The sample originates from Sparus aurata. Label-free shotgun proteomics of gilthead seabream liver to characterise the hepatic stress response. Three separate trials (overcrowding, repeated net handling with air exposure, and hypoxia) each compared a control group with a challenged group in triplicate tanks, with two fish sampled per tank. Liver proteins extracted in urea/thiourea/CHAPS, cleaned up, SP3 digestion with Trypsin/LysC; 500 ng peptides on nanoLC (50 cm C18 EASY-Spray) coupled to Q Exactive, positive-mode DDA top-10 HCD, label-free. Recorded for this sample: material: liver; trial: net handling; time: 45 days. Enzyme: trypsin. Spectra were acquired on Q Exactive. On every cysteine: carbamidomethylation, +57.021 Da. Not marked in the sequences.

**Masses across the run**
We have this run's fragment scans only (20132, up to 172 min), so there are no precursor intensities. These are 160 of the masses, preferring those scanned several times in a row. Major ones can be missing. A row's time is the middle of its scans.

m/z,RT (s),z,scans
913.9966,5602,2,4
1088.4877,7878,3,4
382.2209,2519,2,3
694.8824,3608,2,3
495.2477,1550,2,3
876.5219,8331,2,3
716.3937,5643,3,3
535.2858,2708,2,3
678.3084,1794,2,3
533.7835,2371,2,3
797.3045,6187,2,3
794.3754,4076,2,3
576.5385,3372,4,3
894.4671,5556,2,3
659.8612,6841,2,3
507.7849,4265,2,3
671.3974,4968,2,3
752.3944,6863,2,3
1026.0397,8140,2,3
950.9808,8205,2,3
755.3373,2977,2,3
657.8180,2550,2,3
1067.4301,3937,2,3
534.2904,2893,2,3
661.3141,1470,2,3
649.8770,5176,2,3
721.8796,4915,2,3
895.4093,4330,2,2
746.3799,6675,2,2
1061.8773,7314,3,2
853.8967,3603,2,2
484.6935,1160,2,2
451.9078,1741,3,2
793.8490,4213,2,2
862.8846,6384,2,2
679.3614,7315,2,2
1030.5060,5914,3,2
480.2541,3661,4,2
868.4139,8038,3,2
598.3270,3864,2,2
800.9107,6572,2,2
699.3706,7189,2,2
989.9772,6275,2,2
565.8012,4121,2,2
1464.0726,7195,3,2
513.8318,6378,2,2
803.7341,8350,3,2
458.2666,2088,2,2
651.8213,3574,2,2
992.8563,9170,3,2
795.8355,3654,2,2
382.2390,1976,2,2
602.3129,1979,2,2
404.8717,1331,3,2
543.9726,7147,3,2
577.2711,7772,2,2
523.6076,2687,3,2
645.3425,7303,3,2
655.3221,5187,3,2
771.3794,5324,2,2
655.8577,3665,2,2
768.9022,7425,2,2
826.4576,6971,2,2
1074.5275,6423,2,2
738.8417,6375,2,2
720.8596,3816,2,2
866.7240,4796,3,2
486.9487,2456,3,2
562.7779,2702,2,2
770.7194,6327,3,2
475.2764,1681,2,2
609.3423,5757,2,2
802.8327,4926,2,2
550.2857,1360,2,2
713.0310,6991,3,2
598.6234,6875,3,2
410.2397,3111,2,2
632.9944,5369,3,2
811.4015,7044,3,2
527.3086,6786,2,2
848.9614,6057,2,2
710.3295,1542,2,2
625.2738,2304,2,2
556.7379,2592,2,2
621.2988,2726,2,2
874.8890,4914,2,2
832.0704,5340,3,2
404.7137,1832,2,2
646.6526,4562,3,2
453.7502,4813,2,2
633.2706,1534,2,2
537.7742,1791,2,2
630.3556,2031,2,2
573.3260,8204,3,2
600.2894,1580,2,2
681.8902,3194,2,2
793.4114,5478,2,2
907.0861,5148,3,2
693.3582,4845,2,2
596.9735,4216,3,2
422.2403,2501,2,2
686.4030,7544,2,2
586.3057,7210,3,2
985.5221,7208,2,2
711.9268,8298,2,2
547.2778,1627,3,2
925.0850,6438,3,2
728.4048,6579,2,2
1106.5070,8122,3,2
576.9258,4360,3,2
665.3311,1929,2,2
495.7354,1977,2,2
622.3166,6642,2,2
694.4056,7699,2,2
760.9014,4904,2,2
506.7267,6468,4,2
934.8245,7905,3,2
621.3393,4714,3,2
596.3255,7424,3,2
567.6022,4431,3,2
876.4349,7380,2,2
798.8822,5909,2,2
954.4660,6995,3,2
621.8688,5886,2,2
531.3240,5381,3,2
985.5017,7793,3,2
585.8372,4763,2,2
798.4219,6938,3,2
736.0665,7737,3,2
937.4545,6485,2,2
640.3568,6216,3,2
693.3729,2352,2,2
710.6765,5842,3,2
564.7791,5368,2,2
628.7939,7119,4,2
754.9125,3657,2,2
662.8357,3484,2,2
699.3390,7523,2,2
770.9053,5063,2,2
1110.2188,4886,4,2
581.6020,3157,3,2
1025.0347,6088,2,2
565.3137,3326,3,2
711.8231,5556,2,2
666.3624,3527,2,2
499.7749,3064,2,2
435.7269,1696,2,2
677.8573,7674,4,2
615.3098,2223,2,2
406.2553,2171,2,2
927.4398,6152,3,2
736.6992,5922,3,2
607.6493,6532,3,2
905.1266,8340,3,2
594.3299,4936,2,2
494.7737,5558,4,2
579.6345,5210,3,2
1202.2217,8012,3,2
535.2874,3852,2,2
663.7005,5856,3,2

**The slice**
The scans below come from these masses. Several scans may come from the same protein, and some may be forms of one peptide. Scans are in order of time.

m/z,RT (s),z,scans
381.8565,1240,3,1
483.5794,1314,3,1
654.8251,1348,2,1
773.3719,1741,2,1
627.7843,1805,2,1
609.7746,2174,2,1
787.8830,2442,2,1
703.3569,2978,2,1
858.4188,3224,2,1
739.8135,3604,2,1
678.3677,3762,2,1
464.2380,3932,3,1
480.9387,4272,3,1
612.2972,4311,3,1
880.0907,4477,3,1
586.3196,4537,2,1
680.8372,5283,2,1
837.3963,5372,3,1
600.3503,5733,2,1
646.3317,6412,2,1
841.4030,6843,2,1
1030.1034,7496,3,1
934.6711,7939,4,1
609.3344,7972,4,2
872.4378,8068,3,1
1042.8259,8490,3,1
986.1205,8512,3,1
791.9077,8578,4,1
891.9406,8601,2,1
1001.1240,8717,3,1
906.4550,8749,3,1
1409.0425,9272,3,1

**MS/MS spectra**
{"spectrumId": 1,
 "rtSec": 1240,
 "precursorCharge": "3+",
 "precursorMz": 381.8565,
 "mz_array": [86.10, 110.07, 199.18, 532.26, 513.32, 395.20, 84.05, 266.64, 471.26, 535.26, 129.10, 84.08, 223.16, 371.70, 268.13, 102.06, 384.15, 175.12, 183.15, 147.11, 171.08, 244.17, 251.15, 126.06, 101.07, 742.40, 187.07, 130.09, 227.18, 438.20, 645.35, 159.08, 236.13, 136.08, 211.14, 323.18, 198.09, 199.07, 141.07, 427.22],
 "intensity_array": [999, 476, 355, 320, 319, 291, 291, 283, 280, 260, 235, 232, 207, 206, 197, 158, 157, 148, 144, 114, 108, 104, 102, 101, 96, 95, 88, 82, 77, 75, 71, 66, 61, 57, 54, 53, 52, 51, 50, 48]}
What each peak is: 175.12: y1 +R; 395.20: y3 +GY; 532.26: y4 +H; 266.64: y4(2+); 645.35: y5 +L; 323.18: y5(2+); 742.40: y6 +P; 371.70: y6(2+); 427.22: y7-H2O(2+); 198.09: b2-H2O; 199.07: b2-NH3; 384.15: b4-H2O; 101.07: a1; 159.08: internal GE-CO; 183.15: internal PL-CO; 187.07: internal GE; 211.14: internal PL; 223.16: internal LH-CO; 251.15: internal LH; 84.05: imm(E-H2O); 86.10: imm(L/I); 102.06: imm(E); 110.07: imm(H); 136.08: imm(Y)
Best hit: QSGEPLHGYR
Confidence: firm, 99%
Could also be: none in contention
Protein: Transmembrane protein 214 (TMEM214, A0A671U0S2)

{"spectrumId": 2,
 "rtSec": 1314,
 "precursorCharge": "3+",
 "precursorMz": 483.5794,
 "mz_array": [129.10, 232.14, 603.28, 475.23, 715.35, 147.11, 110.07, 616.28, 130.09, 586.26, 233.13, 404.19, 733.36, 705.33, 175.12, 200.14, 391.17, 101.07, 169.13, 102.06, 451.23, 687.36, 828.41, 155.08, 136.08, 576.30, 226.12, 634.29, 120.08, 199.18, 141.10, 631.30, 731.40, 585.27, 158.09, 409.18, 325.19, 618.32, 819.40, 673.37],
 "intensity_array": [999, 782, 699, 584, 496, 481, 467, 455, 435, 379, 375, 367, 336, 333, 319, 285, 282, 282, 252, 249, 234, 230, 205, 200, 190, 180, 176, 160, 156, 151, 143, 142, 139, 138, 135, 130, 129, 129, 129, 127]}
What each peak is: no ion series assigned
Best hit: no peptide assigned

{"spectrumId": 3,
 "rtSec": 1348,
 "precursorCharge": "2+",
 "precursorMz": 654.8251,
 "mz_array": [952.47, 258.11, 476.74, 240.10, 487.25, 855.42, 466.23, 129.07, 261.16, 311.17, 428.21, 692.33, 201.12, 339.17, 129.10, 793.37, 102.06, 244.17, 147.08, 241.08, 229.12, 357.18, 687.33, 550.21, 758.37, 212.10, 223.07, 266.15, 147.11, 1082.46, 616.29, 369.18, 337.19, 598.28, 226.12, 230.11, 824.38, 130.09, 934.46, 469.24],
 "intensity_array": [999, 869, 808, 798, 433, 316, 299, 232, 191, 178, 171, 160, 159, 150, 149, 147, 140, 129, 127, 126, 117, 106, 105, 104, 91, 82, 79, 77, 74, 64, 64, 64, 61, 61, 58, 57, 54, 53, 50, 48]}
What each peak is: 147.11: y1 +K; 261.16: y2 +N; 487.25: y4 +PE; 616.29: y5 +E; 687.33: y6 +A; 758.37: y7 +A; 855.42: y8 +P; 428.21: y8(2+); 952.47: y9 +P; 476.74: y9(2+); 258.11: b2 +EQ; 357.18: b3 +V; 129.10: y1-H2O; 130.09: y1-NH3; 469.24: y4-H2O; 598.28: y5-H2O; 934.46: y9-H2O; 240.10: b2-H2O; 241.08: b2-NH3; 339.17: b3-H2O; 102.06: a1; 230.11: a2; 266.15: internal PPA; 337.19: internal PPAA; 369.18: internal PAAE; 466.23: internal PPAAE
Best hit: EQVPPAAEPENK
Confidence: firm, 99%
Could also be: none in contention
Protein: Transmembrane protein 214 (TMEM214, A0A671U0S2)

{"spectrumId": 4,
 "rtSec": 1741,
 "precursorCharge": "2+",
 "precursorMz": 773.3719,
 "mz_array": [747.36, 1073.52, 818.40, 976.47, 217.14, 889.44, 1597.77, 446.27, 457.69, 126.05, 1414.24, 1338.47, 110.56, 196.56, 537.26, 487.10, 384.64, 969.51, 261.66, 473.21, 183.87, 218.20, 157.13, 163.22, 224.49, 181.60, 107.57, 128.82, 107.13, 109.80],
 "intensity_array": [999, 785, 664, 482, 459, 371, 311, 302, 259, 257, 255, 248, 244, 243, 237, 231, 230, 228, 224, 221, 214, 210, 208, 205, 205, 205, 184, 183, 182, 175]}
What each peak is: 747.36: y7; 818.40: y8 +A; 889.44: y9 +A; 976.47: y10 +S; 1073.52: y11 +P; 537.26: y11(2+); 473.21: b4; 217.14: a2
Best hit: MINNPSAAPSAETSR
Confidence: good, 90%
Could also be: none in contention
Protein: UDP-glucose ceramide glucosyltransferase-like 1 (UGGT1, A0A671YMB6)

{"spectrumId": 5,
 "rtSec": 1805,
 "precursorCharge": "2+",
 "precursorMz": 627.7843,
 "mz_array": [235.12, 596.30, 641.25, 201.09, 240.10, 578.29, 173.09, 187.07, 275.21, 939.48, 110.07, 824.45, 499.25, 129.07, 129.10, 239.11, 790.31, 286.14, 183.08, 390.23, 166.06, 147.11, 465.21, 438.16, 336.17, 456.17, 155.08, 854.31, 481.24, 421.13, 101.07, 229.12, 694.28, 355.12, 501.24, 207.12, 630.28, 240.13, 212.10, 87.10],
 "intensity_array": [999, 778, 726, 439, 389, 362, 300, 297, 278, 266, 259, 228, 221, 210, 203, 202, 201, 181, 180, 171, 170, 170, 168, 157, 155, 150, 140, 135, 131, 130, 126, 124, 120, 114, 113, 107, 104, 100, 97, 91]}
What each peak is: 499.25: y4; 596.30: y5 +P; 481.24: y4-H2O; 578.29: y5-H2O; 239.11: b2-H2O; 240.10: b2-NH3; 355.12: b3-NH3; 456.17: b4-NH3; 641.25: b6-H2O; 101.07: a1; 336.17: internal PHT; 465.21: internal PHTE; 110.07: imm(H)
Best hit: QQDTADPHTEL
Confidence: tentative, 60%
Could also be: anything else [tentative, 40%]
Protein: UDP-glucose ceramide glucosyltransferase-like 1 (UGGT1, A0A671YMB6), if the peptide is right

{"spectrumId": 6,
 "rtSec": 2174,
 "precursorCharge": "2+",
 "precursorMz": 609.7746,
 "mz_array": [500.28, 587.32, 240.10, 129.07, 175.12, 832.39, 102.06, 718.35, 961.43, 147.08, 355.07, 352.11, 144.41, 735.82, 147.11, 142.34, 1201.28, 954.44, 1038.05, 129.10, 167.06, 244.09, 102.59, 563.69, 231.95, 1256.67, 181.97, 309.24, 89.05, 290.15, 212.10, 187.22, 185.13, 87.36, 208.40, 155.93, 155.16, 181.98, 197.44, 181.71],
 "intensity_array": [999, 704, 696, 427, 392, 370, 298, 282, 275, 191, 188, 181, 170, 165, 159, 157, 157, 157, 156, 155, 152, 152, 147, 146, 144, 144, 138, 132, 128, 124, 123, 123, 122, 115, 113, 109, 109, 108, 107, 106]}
What each peak is: 175.12: y1 +R; 290.15: y2 +D; 500.28: y4 +PL; 587.32: y5 +S; 718.35: y6 +M; 832.39: y7 +N; 961.43: y8 +E; 240.10: b2-H2O; 102.06: a1; 244.09: internal EN
Best hit: EQENMSPLDR
Confidence: firm, 99%
Could also be: none in contention
Protein: Mitochondrial import receptor subunit TOM70 (TOMM70, A0A671WCC5)

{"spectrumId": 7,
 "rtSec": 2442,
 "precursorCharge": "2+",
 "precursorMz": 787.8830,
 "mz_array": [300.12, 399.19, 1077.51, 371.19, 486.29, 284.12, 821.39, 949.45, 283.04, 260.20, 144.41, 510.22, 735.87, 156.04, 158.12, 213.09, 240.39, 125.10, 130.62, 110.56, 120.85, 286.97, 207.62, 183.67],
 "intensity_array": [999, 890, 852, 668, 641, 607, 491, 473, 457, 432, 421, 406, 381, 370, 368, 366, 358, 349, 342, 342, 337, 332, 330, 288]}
What each peak is: 821.39: y8; 949.45: y9 +Q; 1077.51: y10 +Q; 300.12: b3 +SPD; 399.19: b4 +V; 371.19: a4
Best hit: SPDVVQQCGGSVSVR
Confidence: good, 90%
Could also be: none in contention
Protein: Protein odr-4 homolog (ODR4, A0A671UUH3)

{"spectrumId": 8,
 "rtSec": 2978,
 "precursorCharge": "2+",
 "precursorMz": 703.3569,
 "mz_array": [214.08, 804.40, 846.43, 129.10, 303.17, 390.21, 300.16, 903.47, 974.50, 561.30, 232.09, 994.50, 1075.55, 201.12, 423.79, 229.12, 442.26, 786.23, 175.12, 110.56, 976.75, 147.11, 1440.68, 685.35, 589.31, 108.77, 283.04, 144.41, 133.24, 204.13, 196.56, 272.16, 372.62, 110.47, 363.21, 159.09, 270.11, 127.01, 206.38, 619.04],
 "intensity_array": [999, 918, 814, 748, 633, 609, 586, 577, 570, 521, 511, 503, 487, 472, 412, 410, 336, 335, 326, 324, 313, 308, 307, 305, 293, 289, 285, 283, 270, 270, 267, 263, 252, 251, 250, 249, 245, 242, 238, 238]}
What each peak is: 147.11: y1 +K; 204.13: y2 +G; 390.21: y3 +W; 589.31: y5 +QA; 804.40: y7 +SQ; 903.47: y8 +V; 974.50: y9 +A; 1075.55: y10 +T; 232.09: b3 +SSG; 129.10: y1-H2O; 214.08: b3-H2O; 272.16: internal VTA; 159.09: imm(W)
Best hit: SSGVTAVSQQAWGK
Confidence: firm, 99%
Could also be: none in contention
Protein: Transmembrane protein 214 (TMEM214, A0A671U0S2)

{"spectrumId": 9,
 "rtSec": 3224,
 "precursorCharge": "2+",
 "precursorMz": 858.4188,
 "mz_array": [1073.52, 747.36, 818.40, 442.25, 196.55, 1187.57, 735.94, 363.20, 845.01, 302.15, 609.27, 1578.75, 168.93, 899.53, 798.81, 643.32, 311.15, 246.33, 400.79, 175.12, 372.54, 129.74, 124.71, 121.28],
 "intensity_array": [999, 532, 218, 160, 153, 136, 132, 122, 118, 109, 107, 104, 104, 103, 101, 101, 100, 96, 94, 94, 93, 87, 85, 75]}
Against scan 4, the neutral mass is about 170.09 Da heavier. Shared peaks include scan 4's y7, y8 and y11. Moved by the same mass: that scan's b4 to 643.32 (b6 here).
What each peak is: 175.12: y1 +R; 363.20: y3 +TS; 747.36: y7; 818.40: y8 +A; 1073.52: y11 +PSA; 1187.57: y12 +N; 302.15: b3 +LGM; 643.32: b6 +INN
Best hit: LGMINNPSAAPSAETSR
Confidence: good, 90%
Could also be: none in contention
Protein: UDP-glucose ceramide glucosyltransferase-like 1 (UGGT1, A0A671YMB6)

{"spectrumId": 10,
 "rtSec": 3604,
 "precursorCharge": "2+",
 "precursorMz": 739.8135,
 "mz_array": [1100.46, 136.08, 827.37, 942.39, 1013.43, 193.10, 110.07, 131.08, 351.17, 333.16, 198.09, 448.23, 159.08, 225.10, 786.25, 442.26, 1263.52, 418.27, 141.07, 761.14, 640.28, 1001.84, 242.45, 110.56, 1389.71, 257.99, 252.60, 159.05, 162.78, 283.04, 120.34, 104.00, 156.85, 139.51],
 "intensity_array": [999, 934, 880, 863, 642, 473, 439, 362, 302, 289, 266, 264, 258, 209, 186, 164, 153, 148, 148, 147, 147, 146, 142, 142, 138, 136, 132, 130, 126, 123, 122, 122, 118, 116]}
What each peak is: 448.23: y3 +WSR; 827.37: y6 +SYE; 942.39: y7 +D; 1013.43: y8 +A; 1100.46: y9 +S; 1263.52: y10 +Y; 159.08: b2 +GT; 141.07: b2-H2O; 198.09: b3-H2O; 131.08: a2; 136.08: imm(Y)
Best hit: GTGYSADSYEWSR
Confidence: firm, 99%
Could also be: none in contention
Protein: Agmatinase (putative) (AGMAT, A0A671TGI2)

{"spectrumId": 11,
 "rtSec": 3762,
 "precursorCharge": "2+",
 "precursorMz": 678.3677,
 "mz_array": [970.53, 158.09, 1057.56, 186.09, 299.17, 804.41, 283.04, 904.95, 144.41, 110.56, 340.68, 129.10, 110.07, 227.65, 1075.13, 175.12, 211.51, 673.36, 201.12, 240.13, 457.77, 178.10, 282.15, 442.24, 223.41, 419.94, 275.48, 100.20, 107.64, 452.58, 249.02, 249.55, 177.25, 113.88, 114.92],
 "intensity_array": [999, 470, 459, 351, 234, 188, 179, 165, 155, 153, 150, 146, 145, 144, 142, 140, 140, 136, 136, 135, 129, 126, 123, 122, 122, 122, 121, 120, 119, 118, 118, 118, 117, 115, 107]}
What each peak is: 175.12: y1 +R; 673.36: y5; 970.53: y8 +PSL; 1057.56: y9 +S; 186.09: b2 +NA; 299.17: b3 +L; 282.15: b3-NH3; 158.09: a2; 201.12: internal LS
Best hit: NALSPSLQEQLR
Confidence: good, 90%
Could also be: none in contention
Protein: Transmembrane protein 214 (TMEM214, A0A671U0S2)

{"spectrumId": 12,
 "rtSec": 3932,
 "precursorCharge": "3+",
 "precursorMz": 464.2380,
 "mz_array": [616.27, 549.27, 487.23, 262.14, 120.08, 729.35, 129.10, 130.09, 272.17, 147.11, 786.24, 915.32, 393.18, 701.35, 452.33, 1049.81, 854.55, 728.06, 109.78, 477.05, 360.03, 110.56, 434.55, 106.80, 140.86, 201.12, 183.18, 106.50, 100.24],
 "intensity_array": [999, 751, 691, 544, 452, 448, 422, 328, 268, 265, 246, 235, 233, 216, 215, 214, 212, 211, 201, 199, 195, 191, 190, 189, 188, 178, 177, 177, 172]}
What each peak is: 147.11: y1 +K; 262.14: y2 +D; 393.18: y3 +M; 549.27: y5 +GV; 487.23: b5; 616.27: b6 +E; 729.35: b7 +L; 129.10: y1-H2O; 130.09: y1-NH3; 701.35: a7
Best hit: GRGTDELLGVMDK
Confidence: firm, 99%
Could also be: none in contention
Protein: 2-amino-3-ketobutyrate coenzyme A ligase, mitochondrial (GCAT, A0A671YMF8)

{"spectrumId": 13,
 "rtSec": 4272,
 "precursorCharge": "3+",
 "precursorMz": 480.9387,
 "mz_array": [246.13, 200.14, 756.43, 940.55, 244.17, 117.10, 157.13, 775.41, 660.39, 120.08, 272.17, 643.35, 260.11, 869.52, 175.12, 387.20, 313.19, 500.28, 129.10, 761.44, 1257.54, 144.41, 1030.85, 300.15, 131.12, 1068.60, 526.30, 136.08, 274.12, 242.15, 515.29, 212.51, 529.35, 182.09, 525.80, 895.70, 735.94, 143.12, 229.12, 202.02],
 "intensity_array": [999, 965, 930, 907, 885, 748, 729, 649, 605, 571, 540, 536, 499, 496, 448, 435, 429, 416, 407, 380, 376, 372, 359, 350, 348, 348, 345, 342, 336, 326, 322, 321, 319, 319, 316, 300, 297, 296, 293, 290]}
What each peak is: 175.12: y1 +R; 272.17: y2 +P; 515.29: y4 +DK; 643.35: y5 +Q; 756.43: y6 +L; 869.52: y7 +I; 940.55: y8 +A; 260.11: b2 +VC; 525.80: y9-H2O(2+); 526.30: y9-NH3(2+); 313.19: internal IQA
Best hit: VCIQAILQDKPR
Confidence: firm, 99%
Could also be: none in contention
Protein: Transmembrane protein 214 (TMEM214, A0A671U0S2)

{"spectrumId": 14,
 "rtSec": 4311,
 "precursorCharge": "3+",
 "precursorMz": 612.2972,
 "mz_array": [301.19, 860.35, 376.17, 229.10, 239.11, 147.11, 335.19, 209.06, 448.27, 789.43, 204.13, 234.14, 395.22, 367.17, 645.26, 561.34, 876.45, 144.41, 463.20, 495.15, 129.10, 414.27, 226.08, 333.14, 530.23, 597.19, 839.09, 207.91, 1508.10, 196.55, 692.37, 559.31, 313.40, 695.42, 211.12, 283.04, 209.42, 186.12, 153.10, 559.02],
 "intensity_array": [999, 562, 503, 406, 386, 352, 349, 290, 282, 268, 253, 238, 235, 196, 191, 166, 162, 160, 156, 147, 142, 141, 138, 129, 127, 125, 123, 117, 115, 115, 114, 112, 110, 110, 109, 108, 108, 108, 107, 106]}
What each peak is: 147.11: y1 +K; 204.13: y2 +G; 301.19: y3 +P; 414.27: y4 +I; 561.34: y5 +F; 692.37: y6 +M; 789.43: y7 +P; 395.22: y7(2+); 876.45: y8 +S; 239.11: b2 +TH; 367.17: b3 +Q; 530.23: b4 +Y; 645.26: b5 +D; 860.35: b7 +TN; 129.10: y1-H2O; 186.12: y2-H2O; 211.12: a2; 229.10: internal PM; 376.17: internal PMF; 463.20: internal SPMF
Best hit: THQYDTNVSPMFIPGK
Confidence: firm, 99%
Could also be: none in contention
Protein: Glycogen debranching enzyme (AGL, A0A671UB96)

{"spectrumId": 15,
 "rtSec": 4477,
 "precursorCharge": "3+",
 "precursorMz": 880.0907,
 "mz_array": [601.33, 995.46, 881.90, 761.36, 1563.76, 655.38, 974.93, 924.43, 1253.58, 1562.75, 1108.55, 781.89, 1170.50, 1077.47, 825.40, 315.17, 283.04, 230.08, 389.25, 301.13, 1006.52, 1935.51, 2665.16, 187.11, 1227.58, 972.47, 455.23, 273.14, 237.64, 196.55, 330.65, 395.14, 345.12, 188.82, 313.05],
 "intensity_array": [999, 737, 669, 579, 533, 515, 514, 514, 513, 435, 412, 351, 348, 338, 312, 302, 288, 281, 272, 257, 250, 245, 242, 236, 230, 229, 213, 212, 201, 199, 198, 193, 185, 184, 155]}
What each peak is: 389.25: y4; 601.33: y6 +PD; 761.36: y7 +C; 924.43: y8 +Y; 995.46: y9 +A; 1108.55: y10 +L; 1562.75: y16; 781.89: y16(2+); 825.40: y17(2+) +S; 187.11: b2 +SV; 315.17: internal VQS; 455.23: internal PDGGK; 1563.76: y16 isotope
Best hit: SVSGCSLAVQSPGGSGVLAYCPDGGKK
Confidence: good, 90%
Could also be: none in contention
Protein: Aldehyde dehydrogenase 16 family, member A1 (aldh16a1, A0A671X9Q7)
Likely interfering peptide: GDGLYSCSYTPNSPLK (2+, m/z 879.90): 230.08: b3; 655.38: y6; 1006.52: y9; 1253.58: y11

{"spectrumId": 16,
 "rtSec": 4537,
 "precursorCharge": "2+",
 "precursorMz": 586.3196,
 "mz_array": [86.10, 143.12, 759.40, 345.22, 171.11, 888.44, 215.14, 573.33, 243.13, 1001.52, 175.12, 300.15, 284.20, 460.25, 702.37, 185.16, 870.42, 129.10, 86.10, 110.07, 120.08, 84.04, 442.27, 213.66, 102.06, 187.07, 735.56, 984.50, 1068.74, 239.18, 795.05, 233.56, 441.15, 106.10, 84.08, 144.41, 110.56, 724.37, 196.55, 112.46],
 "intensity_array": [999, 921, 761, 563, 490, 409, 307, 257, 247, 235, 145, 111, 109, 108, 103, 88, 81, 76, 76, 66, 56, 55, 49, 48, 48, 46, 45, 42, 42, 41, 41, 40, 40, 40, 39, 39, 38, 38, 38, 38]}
What each peak is: 175.12: y1 +R; 345.22: y3 +GI; 460.25: y4 +D; 573.33: y5 +L; 702.37: y6 +E; 759.40: y7 +G; 888.44: y8 +E; 1001.52: y9 +L; 171.11: b2 +AV; 284.20: b3 +L; 870.42: y8-H2O; 984.50: y9-NH3; 143.12: a2; 187.07: internal EG; 215.14: internal LE-CO; 243.13: internal LE; 300.15: internal LEG; 84.04: imm(E-H2O); 86.10: imm(L/I); 102.06: imm(E)
Best hit: AVLEGELDGIR
Confidence: firm, 99%
Could also be: none in contention
Protein: 2-amino-3-ketobutyrate coenzyme A ligase, mitochondrial (GCAT, A0A671YMF8)

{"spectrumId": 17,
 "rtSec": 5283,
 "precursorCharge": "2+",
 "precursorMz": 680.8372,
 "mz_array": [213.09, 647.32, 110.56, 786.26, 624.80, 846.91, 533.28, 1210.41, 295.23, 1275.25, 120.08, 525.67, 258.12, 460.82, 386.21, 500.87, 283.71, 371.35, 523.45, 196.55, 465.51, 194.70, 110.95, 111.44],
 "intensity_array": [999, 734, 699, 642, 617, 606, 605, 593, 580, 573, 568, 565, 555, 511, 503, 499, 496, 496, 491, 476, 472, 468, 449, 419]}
What each peak is: 386.21: y3 +PNR; 533.28: y4 +F; 647.32: y5 +N; 120.08: imm(F)
Best hit: LPDGSMINFPNR
Confidence: good, 90%
Could also be: none in contention
Protein: Galectin (lgals2b, A0A671U9X9)

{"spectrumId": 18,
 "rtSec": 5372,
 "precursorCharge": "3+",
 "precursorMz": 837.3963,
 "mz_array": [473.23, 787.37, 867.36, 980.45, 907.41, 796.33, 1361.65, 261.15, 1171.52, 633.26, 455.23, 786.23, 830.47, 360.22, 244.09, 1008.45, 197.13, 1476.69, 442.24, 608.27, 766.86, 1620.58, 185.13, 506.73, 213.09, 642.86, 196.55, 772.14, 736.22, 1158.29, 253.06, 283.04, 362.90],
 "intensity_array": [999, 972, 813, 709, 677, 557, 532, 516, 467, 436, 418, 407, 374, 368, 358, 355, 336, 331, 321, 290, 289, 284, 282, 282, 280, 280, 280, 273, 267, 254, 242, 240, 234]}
Relative to scan 15, this peptide measures about 128.08 Da lighter. Moved by the same mass: scan 15's y6 to 473.23 (y5 here), y7 to 633.26 (y6 here), y8 to 796.33 (y7 here), y9 to 867.36 (y8 here), y10 to 980.45 (y9 here).
What each peak is: 261.15: y3 +GGK; 473.23: y5 +PD; 633.26: y6 +C; 796.33: y7 +Y; 867.36: y8 +A; 980.45: y9 +L; 455.23: y5-H2O
Best hit: SVSGCSLAVQSPGGSGVLAYCPDGGK
Confidence: tentative, 60%
Could also be: anything else [tentative, 40%]
Protein: Aldehyde dehydrogenase 16 family, member A1 (aldh16a1, A0A671X9Q7), if the peptide is right

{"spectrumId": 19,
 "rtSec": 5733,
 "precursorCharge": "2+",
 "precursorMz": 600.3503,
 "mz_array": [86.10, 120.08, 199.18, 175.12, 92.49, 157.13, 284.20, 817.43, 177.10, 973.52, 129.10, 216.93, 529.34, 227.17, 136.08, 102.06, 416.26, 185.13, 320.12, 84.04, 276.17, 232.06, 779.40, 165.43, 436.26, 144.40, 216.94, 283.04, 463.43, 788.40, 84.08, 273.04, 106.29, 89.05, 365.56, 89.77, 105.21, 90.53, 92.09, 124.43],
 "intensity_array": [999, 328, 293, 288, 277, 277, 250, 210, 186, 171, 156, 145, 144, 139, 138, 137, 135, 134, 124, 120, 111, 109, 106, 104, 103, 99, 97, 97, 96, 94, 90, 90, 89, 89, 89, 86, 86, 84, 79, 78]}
What each peak is: 175.12: y1 +R; 416.26: y4 +GAL; 529.34: y5 +L; 817.43: y7 +CQ; 973.52: y9 +GV; 227.17: b2 +LL; 284.20: b3 +G; 199.18: a2; 157.13: internal AL-CO; 185.13: internal AL; 84.04: imm(Q-NH3); 86.10: imm(L/I)
Best hit: LLGVCQLGALR
Confidence: firm, 99%
Could also be: none in contention
Protein: Complement component C7 (c7b, A0A671WVD4)

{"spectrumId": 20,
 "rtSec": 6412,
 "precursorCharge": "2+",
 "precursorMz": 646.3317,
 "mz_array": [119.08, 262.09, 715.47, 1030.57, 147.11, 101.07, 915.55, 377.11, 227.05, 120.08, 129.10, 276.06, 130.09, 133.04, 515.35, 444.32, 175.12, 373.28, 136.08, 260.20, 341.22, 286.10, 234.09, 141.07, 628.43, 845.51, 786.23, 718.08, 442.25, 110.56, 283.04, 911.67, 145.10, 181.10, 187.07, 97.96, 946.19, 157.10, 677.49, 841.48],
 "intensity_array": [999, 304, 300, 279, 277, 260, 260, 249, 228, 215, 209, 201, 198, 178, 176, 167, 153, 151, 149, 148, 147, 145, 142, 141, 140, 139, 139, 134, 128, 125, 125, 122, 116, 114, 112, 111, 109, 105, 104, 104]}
What each peak is: 147.11: y1 +K; 260.20: y2 +L; 373.28: y3 +L; 444.32: y4 +A; 515.35: y5 +A; 628.43: y6 +L; 715.47: y7 +S; 915.55: y9 +AE; 1030.57: y10 +D; 262.09: b2 +TC; 377.11: b3 +D; 129.10: y1-H2O; 130.09: y1-NH3; 234.09: a2; 133.04: imm(C(cam))
Best hit: TCDAESLAALLK
Confidence: firm, 99%
Could also be: none in contention
Protein: UDP-glucose ceramide glucosyltransferase-like 1 (UGGT1, A0A671YMB6)

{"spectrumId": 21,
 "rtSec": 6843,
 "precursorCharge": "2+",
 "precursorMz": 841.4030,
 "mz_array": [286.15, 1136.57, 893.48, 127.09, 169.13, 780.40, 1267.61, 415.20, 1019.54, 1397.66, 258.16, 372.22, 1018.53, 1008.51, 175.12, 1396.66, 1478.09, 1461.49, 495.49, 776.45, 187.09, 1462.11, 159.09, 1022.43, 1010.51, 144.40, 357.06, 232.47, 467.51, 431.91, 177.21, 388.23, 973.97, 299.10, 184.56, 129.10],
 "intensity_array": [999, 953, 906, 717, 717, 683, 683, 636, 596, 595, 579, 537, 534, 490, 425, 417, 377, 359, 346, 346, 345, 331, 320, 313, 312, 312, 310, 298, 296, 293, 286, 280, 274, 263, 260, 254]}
What each peak is: 175.12: y1 +R; 780.40: y7; 893.48: y8 +L; 1008.51: y9 +D; 1136.57: y10 +Q; 1267.61: y11 +M; 1396.66: y12 +E; 286.15: b2 +VW; 415.20: b3 +E; 258.16: a2; 159.09: imm(W); 1397.66: y12 isotope
Best hit: VWEMQDLSFQTAAR
Confidence: firm, 99%
Could also be: none in contention
Protein: UDP-glucose ceramide glucosyltransferase-like 1 (UGGT1, A0A671YMB6)

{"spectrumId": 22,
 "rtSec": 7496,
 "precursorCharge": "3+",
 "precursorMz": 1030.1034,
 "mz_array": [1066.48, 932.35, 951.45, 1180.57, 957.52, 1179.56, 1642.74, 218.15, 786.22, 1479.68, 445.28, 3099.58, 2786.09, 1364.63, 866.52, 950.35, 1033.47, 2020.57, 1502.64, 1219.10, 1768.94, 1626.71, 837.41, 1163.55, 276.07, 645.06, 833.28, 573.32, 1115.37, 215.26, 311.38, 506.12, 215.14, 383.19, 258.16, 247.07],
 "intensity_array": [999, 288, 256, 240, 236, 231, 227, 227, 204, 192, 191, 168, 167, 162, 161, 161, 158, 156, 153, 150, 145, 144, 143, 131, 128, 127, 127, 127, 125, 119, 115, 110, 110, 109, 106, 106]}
What each peak is: 218.15: y2 +AK; 445.28: y4 +NL; 837.41: y7 +DNY; 951.45: y8 +N; 1066.48: y9 +D; 1179.56: y10 +L; 1364.63: y12 +NA; 1479.68: y13 +D; 1642.74: y14 +Y; 215.14: b2 +TL; 276.07: internal DC; 506.12: internal DCDD; 1180.57: y10 isotope
Best hit: TLDCDDM(+15.99)VYCGVYDNALDNDNYNLAK selected as M+1
Confidence: good, 90%
Could also be: none in contention
Protein: Glycogen debranching enzyme (AGL, A0A671UB96)

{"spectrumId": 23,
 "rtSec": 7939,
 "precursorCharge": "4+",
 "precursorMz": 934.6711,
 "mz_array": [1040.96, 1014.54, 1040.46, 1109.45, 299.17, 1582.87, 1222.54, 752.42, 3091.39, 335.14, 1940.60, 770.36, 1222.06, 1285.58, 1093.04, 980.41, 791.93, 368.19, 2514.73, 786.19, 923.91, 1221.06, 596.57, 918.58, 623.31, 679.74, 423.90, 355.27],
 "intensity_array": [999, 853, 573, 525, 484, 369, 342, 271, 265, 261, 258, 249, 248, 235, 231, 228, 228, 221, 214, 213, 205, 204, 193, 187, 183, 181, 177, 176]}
What each peak is: 980.41: y7; 1109.45: y8 +E; 1222.54: y9 +I; 1040.46: y17(2+); 1221.06: y20(2+) +TFI; 1285.58: y21(2+) +E; 335.14: b3 +YGN; 1040.96: y17(2+) isotope
Best hit: YGNTVDMNSALETFIPHSSSPQHIEECCGWLR
Confidence: tentative, 60%
Could also be: anything else [tentative, 40%]
Protein: Glycogen debranching enzyme (AGL, A0A671UB96), if the peptide is right

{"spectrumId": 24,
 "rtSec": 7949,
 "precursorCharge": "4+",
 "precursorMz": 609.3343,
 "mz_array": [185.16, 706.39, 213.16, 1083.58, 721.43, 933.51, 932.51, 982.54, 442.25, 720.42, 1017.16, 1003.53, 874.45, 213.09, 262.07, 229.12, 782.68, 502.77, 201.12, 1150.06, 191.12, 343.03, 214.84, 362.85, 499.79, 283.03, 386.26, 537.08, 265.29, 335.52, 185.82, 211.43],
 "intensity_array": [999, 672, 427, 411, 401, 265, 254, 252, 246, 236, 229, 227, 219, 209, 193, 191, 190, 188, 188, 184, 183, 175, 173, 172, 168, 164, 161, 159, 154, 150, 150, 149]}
What each peak is: 706.39: y6; 982.54: y8 +YL; 1083.58: y9 +T; 874.45: y15(2+); 213.16: b2 +VL; 185.16: a2
Best hit: VLAFGAKPESTLHTYLPSFLSR
Confidence: tentative, 60%
Could also be: anything else [tentative, 40%]
Protein: Transmembrane protein 214 (TMEM214, A0A671U0S2), if the peptide is right

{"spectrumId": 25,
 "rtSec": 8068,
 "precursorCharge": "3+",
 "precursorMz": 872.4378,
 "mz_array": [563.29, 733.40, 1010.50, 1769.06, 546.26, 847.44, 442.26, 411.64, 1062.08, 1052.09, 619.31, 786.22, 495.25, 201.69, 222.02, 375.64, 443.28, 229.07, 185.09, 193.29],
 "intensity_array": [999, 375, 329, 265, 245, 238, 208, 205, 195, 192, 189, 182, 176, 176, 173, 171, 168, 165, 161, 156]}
What each peak is: 563.29: y4; 733.40: y6 +GI; 847.44: y7 +N; 1010.50: y8 +Y; 546.26: y4-NH3
Best hit: AYYEQTGVGPLPVVMYNGIPYQR
Confidence: tentative, 60%
Could also be: anything else [tentative, 40%]
Protein: UDP-glucose ceramide glucosyltransferase-like 1 (UGGT1, A0A671YMB6), if the peptide is right

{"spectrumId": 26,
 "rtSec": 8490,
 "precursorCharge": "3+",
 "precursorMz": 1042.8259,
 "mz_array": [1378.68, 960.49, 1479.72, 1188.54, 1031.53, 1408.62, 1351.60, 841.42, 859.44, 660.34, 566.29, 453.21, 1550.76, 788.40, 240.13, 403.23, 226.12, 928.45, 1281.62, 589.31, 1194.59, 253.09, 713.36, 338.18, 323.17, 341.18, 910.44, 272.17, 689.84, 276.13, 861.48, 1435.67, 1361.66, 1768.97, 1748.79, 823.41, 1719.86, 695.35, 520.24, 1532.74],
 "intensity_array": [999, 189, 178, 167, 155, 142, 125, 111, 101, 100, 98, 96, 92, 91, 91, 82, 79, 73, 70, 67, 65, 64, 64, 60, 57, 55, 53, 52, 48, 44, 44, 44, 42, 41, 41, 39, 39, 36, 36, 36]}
What each peak is: 403.23: y3 +LDR; 589.31: y4 +W; 660.34: y5 +A; 788.40: y6 +Q; 859.44: y7 +A; 960.49: y8 +T; 1031.53: y9 +A; 1194.59: y10 +Y; 1281.62: y11 +S; 1378.68: y12 +P; 689.84: y12(2+); 1479.72: y13 +T; 1550.76: y14 +A; 338.18: b3 +TVH; 453.21: b4 +D; 566.29: b5 +I; 713.36: b6 +F; 841.42: b7 +Q; 928.45: b8 +S; 1188.54: b10 +ME; 1351.60: b11 +Y; 1408.62: b12 +G; 1748.79: b16; 1532.74: y14-H2O; 695.35: b6-H2O; 823.41: b7-H2O; 910.44: b8-H2O; 226.12: internal GPA; 240.13: internal PAA; 253.09: internal HD; 276.13: internal FQ; 341.18: internal PAAT; 520.24: internal PSYAT
Best hit: TVHDIFQSMEYGPAATPSYATAQAWLDR
Confidence: firm, 99%
Could also be: none in contention
Protein: Aldehyde dehydrogenase 16 family, member A1 (aldh16a1, A0A671X9Q7)

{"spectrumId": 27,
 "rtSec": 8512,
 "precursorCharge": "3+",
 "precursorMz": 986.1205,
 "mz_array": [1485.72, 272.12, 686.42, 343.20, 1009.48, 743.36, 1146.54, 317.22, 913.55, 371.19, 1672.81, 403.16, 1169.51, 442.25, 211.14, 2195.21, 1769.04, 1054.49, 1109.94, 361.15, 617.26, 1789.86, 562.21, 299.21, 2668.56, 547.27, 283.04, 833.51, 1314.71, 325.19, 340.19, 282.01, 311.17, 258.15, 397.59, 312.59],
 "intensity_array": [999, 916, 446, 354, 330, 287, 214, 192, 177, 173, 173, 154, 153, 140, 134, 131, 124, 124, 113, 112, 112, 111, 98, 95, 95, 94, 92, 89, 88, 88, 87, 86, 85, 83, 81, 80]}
What each peak is: 317.22: y3 +VAK; 547.27: y5 +DD; 1009.48: y9; 1146.54: y10 +H; 1485.72: y13 +PLE; 743.36: y13(2+); 272.12: b3 +VGD; 371.19: b4 +V; 617.26: b6 +MD; 299.21: y3-H2O; 343.20: a4; 211.14: internal PL; 340.19: internal PLE; 403.16: internal GDVM
Best hit: VGDVMDTEFSGFSVPLEHSFEVDDVAK
Confidence: good, 90%
Could also be: none in contention
Protein: ER membrane protein complex subunit 10 (emc10, A0A671XJ93)

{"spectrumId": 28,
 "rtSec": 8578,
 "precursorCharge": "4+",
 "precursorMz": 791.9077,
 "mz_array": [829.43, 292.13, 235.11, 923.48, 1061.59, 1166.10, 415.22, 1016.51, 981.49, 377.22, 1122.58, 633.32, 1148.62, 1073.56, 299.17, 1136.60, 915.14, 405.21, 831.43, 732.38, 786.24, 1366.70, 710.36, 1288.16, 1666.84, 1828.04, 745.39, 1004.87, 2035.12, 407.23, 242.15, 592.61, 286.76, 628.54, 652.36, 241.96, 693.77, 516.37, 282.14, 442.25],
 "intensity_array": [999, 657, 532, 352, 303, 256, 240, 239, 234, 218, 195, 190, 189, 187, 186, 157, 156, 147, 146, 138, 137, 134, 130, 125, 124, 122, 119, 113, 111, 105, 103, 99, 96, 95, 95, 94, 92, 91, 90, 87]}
What each peak is: 633.32: y5; 732.38: y6 +V; 829.43: y7 +P; 415.22: y7(2+); 1136.60: y10 +LGH; 923.48: y16(2+); 1016.51: y18(2+) +AD; 1122.58: y20(2+) +VL; 1166.10: y21(2+) +S; 1288.16: y23(2+) +LM; 235.11: b2 +YA; 292.13: b3 +G; 405.21: b4 +L; 377.22: a4; 242.15: internal LQ; 299.17: internal GLQ
Best hit: YAGLQGLMSVLADIRPNNDLGHPVCANLR
Confidence: good, 90%
Could also be: none in contention
Protein: Glycogen debranching enzyme (AGL, A0A671UB96)

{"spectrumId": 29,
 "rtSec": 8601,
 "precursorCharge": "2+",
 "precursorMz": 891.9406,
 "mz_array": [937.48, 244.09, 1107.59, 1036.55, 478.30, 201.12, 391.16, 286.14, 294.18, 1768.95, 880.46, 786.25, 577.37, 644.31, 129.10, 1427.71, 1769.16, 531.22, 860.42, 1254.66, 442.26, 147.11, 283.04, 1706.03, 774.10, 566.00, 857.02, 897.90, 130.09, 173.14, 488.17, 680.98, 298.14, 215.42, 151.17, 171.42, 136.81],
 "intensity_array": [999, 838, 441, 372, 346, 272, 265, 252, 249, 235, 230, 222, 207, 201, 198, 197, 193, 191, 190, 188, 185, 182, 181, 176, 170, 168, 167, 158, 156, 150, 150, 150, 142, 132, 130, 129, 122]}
What each peak is: 147.11: y1 +K; 294.18: y2 +F; 478.30: y4 +AL; 577.37: y5 +V; 880.46: y8 +GMD; 937.48: y9 +G; 1036.55: y10 +V; 1107.59: y11 +A; 1254.66: y12 +F; 244.09: b3 +GAD; 129.10: y1-H2O; 130.09: y1-NH3; 286.14: internal DIG; 391.16: internal GDFA
Best hit: GADIGDFAVGGMDVALFK
Confidence: firm, 99%
Could also be: none in contention
Protein: UDP-glucose ceramide glucosyltransferase-like 1 (UGGT1, A0A671YMB6)

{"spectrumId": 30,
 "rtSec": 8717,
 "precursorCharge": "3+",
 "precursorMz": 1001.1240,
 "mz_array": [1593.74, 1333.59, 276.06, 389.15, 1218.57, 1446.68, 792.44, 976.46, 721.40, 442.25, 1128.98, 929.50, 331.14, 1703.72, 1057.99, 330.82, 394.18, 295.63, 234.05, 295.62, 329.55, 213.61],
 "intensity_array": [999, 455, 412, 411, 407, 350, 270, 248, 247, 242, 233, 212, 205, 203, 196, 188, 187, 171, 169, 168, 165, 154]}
What each peak is: 721.40: y7; 792.44: y8 +A; 929.50: y9 +H; 1218.57: y11 +EC; 1333.59: y12 +D; 1446.68: y13 +I; 1593.74: y14 +F; 976.46: y18(2+); 1057.99: y19(2+) +Y; 331.14: b3 +GIC; 276.06: internal CD; 389.15: internal ICD
Best hit: GICDLAEQYGAMVFIDECHATGFLGAR
Confidence: good, 90%
Could also be: none in contention
Protein: 2-amino-3-ketobutyrate coenzyme A ligase, mitochondrial (GCAT, A0A671YMF8)

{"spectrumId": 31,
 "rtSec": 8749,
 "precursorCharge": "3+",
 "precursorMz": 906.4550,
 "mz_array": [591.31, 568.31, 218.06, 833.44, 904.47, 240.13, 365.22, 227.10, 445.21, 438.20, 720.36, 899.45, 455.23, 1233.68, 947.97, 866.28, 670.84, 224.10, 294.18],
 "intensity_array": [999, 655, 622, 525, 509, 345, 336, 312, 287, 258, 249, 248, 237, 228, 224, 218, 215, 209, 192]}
What each peak is: 294.18: y2 +FK; 365.22: y3 +A; 591.31: y5 +PE; 720.36: y6 +E; 833.44: y7 +L; 904.47: y8 +A; 218.06: b2 +GC; 227.10: internal EP; 445.21: internal PEAF; 455.23: internal PGSVN; 568.31: internal PGSVNI
Best hit: GCIPGSVNIPVDSVEAAFALEPEAFK
Confidence: good, 90%
Could also be: none in contention
Protein: Thiosulfate sulfurtransferase like domain containing 1 (tstd1, A0A671WG43)

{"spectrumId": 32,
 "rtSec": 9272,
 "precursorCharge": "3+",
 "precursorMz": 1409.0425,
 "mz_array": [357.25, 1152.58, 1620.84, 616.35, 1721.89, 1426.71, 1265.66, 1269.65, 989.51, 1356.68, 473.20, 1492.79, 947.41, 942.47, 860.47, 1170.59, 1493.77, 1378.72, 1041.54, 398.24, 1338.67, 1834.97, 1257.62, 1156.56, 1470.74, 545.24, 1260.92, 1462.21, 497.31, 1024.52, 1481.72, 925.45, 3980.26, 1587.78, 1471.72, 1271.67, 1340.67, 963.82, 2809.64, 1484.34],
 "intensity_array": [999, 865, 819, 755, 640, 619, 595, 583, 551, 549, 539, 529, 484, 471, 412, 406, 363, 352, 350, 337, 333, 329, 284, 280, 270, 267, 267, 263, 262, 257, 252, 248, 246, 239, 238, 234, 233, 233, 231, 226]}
What each peak is: 357.25: y3 +LPK; 616.35: y5 +CV; 860.47: y7 +ML; 989.51: y8 +E; 1152.58: y9 +Y; 1265.66: y10 +L; 1492.79: y12 +NL; 1620.84: y14 +GA; 1721.89: y15 +T; 1834.97: y16 +L; 398.24: b4; 497.31: b5 +V; 942.47: b9; 1041.54: b10 +V; 1170.59: b11 +E; 1269.65: b12 +V; 1356.68: b13 +S; 925.45: b9-NH3; 1024.52: b10-NH3; 1338.67: b13-H2O
Best hit: GLNLVGCDLVEVSP(+15.99)PYDTTGNTALTGANLLYEMLCVLPK selected as M+1
Confidence: tentative, 45%
Could also be: GLNLVGCDLVEVSPP(+15.99)YDTTGNTALTGANLLYEMLCVLPK selected as M+1 [tentative, 45%]
These differ only in where the modification sits.
Protein: Agmatinase (putative) (AGMAT, A0A671TGI2)

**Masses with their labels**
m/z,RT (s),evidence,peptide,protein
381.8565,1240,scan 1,QSGEPLHGYR,TMEM214
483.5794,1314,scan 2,not assigned,-
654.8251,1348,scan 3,EQVPPAAEPENK,TMEM214
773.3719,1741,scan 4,MINNPSAAPSAETSR,UGGT1
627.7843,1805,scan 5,QQDTADPHTEL (uncertain),"UGGT1, if the peptide is right"
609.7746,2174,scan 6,EQENMSPLDR,TOMM70
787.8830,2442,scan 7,SPDVVQQCGGSVSVR,ODR4
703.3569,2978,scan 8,SSGVTAVSQQAWGK,TMEM214
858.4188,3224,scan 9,LGMINNPSAAPSAETSR,UGGT1
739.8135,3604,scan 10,GTGYSADSYEWSR,AGMAT
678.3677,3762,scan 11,NALSPSLQEQLR,TMEM214
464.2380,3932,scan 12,GRGTDELLGVMDK,GCAT
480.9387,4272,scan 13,VCIQAILQDKPR,TMEM214
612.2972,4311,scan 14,THQYDTNVSPMFIPGK,AGL
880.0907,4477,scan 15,SVSGCSLAVQSPGGSGVLAYCPDGGKK,aldh16a1
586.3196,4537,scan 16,AVLEGELDGIR,GCAT
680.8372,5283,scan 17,LPDGSMINFPNR,lgals2b
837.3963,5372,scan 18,SVSGCSLAVQSPGGSGVLAYCPDGGK (uncertain),"aldh16a1, if the peptide is right"
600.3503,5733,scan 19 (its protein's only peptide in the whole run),LLGVCQLGALR,c7b (rests on one peptide)
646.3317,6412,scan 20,TCDAESLAALLK,UGGT1
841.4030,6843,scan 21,VWEMQDLSFQTAAR,UGGT1
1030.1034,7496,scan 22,TLDCDDM(+15.99)VYCGVYDNALDNDNYNLAK selected as M+1,AGL
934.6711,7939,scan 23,YGNTVDMNSALETFIPHSSSPQHIEECCGWLR (uncertain),"AGL, if the peptide is right"
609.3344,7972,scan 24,VLAFGAKPESTLHTYLPSFLSR (uncertain),"TMEM214, if the peptide is right"
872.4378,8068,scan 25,AYYEQTGVGPLPVVMYNGIPYQR (uncertain),"UGGT1, if the peptide is right"
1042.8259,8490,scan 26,TVHDIFQSMEYGPAATPSYATAQAWLDR,aldh16a1
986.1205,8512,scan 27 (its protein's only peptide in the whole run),VGDVMDTEFSGFSVPLEHSFEVDDVAK,emc10 (rests on one peptide)
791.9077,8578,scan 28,YAGLQGLMSVLADIRPNNDLGHPVCANLR,AGL
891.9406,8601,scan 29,GADIGDFAVGGMDVALFK,UGGT1
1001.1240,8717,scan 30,GICDLAEQYGAMVFIDECHATGFLGAR,GCAT
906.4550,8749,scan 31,GCIPGSVNIPVDSVEAAFALEPEAFK,tstd1
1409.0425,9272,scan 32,GLNLVGCDLVEVSP(+15.99)PYDTTGNTALTGANLLYEMLCVLPK selected as M+1 (site uncertain),AGMAT

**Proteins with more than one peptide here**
- Scans 1, 3, 8, 11 and 13: 5 peptides of Transmembrane protein 214 (TMEM214, A0A671U0S2). These scans cover residues 73-84, 209-230, 330-341 and 514-527 of its 685 residues. Scan 24 may belong here too.
- Scans 4, 9, 20, 21 and 29: 5 peptides of UDP-glucose ceramide glucosyltransferase-like 1 (UGGT1, A0A671YMB6). These scans cover residues 149-160, 311-324, 784-800 and 836-853 of its 1539 residues. Scans 5 and 25 may belong here too.
- Scans 10 and 32: 2 peptides of Agmatinase (putative) (AGMAT, A0A671TGI2). These scans cover residues 232-244 and 316-354 of its 358 residues.
- Scans 12, 16 and 30: 3 peptides of 2-amino-3-ketobutyrate coenzyme A ligase, mitochondrial (GCAT, A0A671YMF8). These scans cover residues 35-45 and 222-261 of its 425 residues.
- Scans 14, 22 and 28: 3 peptides of Glycogen debranching enzyme (AGL, A0A671UB96). These scans cover residues 757-772, 934-962 and 1420-1445 of its 1536 residues. Scan 23 may belong here too.
- Scans 15 and 26: 2 peptides of Aldehyde dehydrogenase 16 family, member A1 (aldh16a1, A0A671X9Q7). These scans cover residues 8-35 and 527-553 of its 799 residues. Scan 18 may belong here too.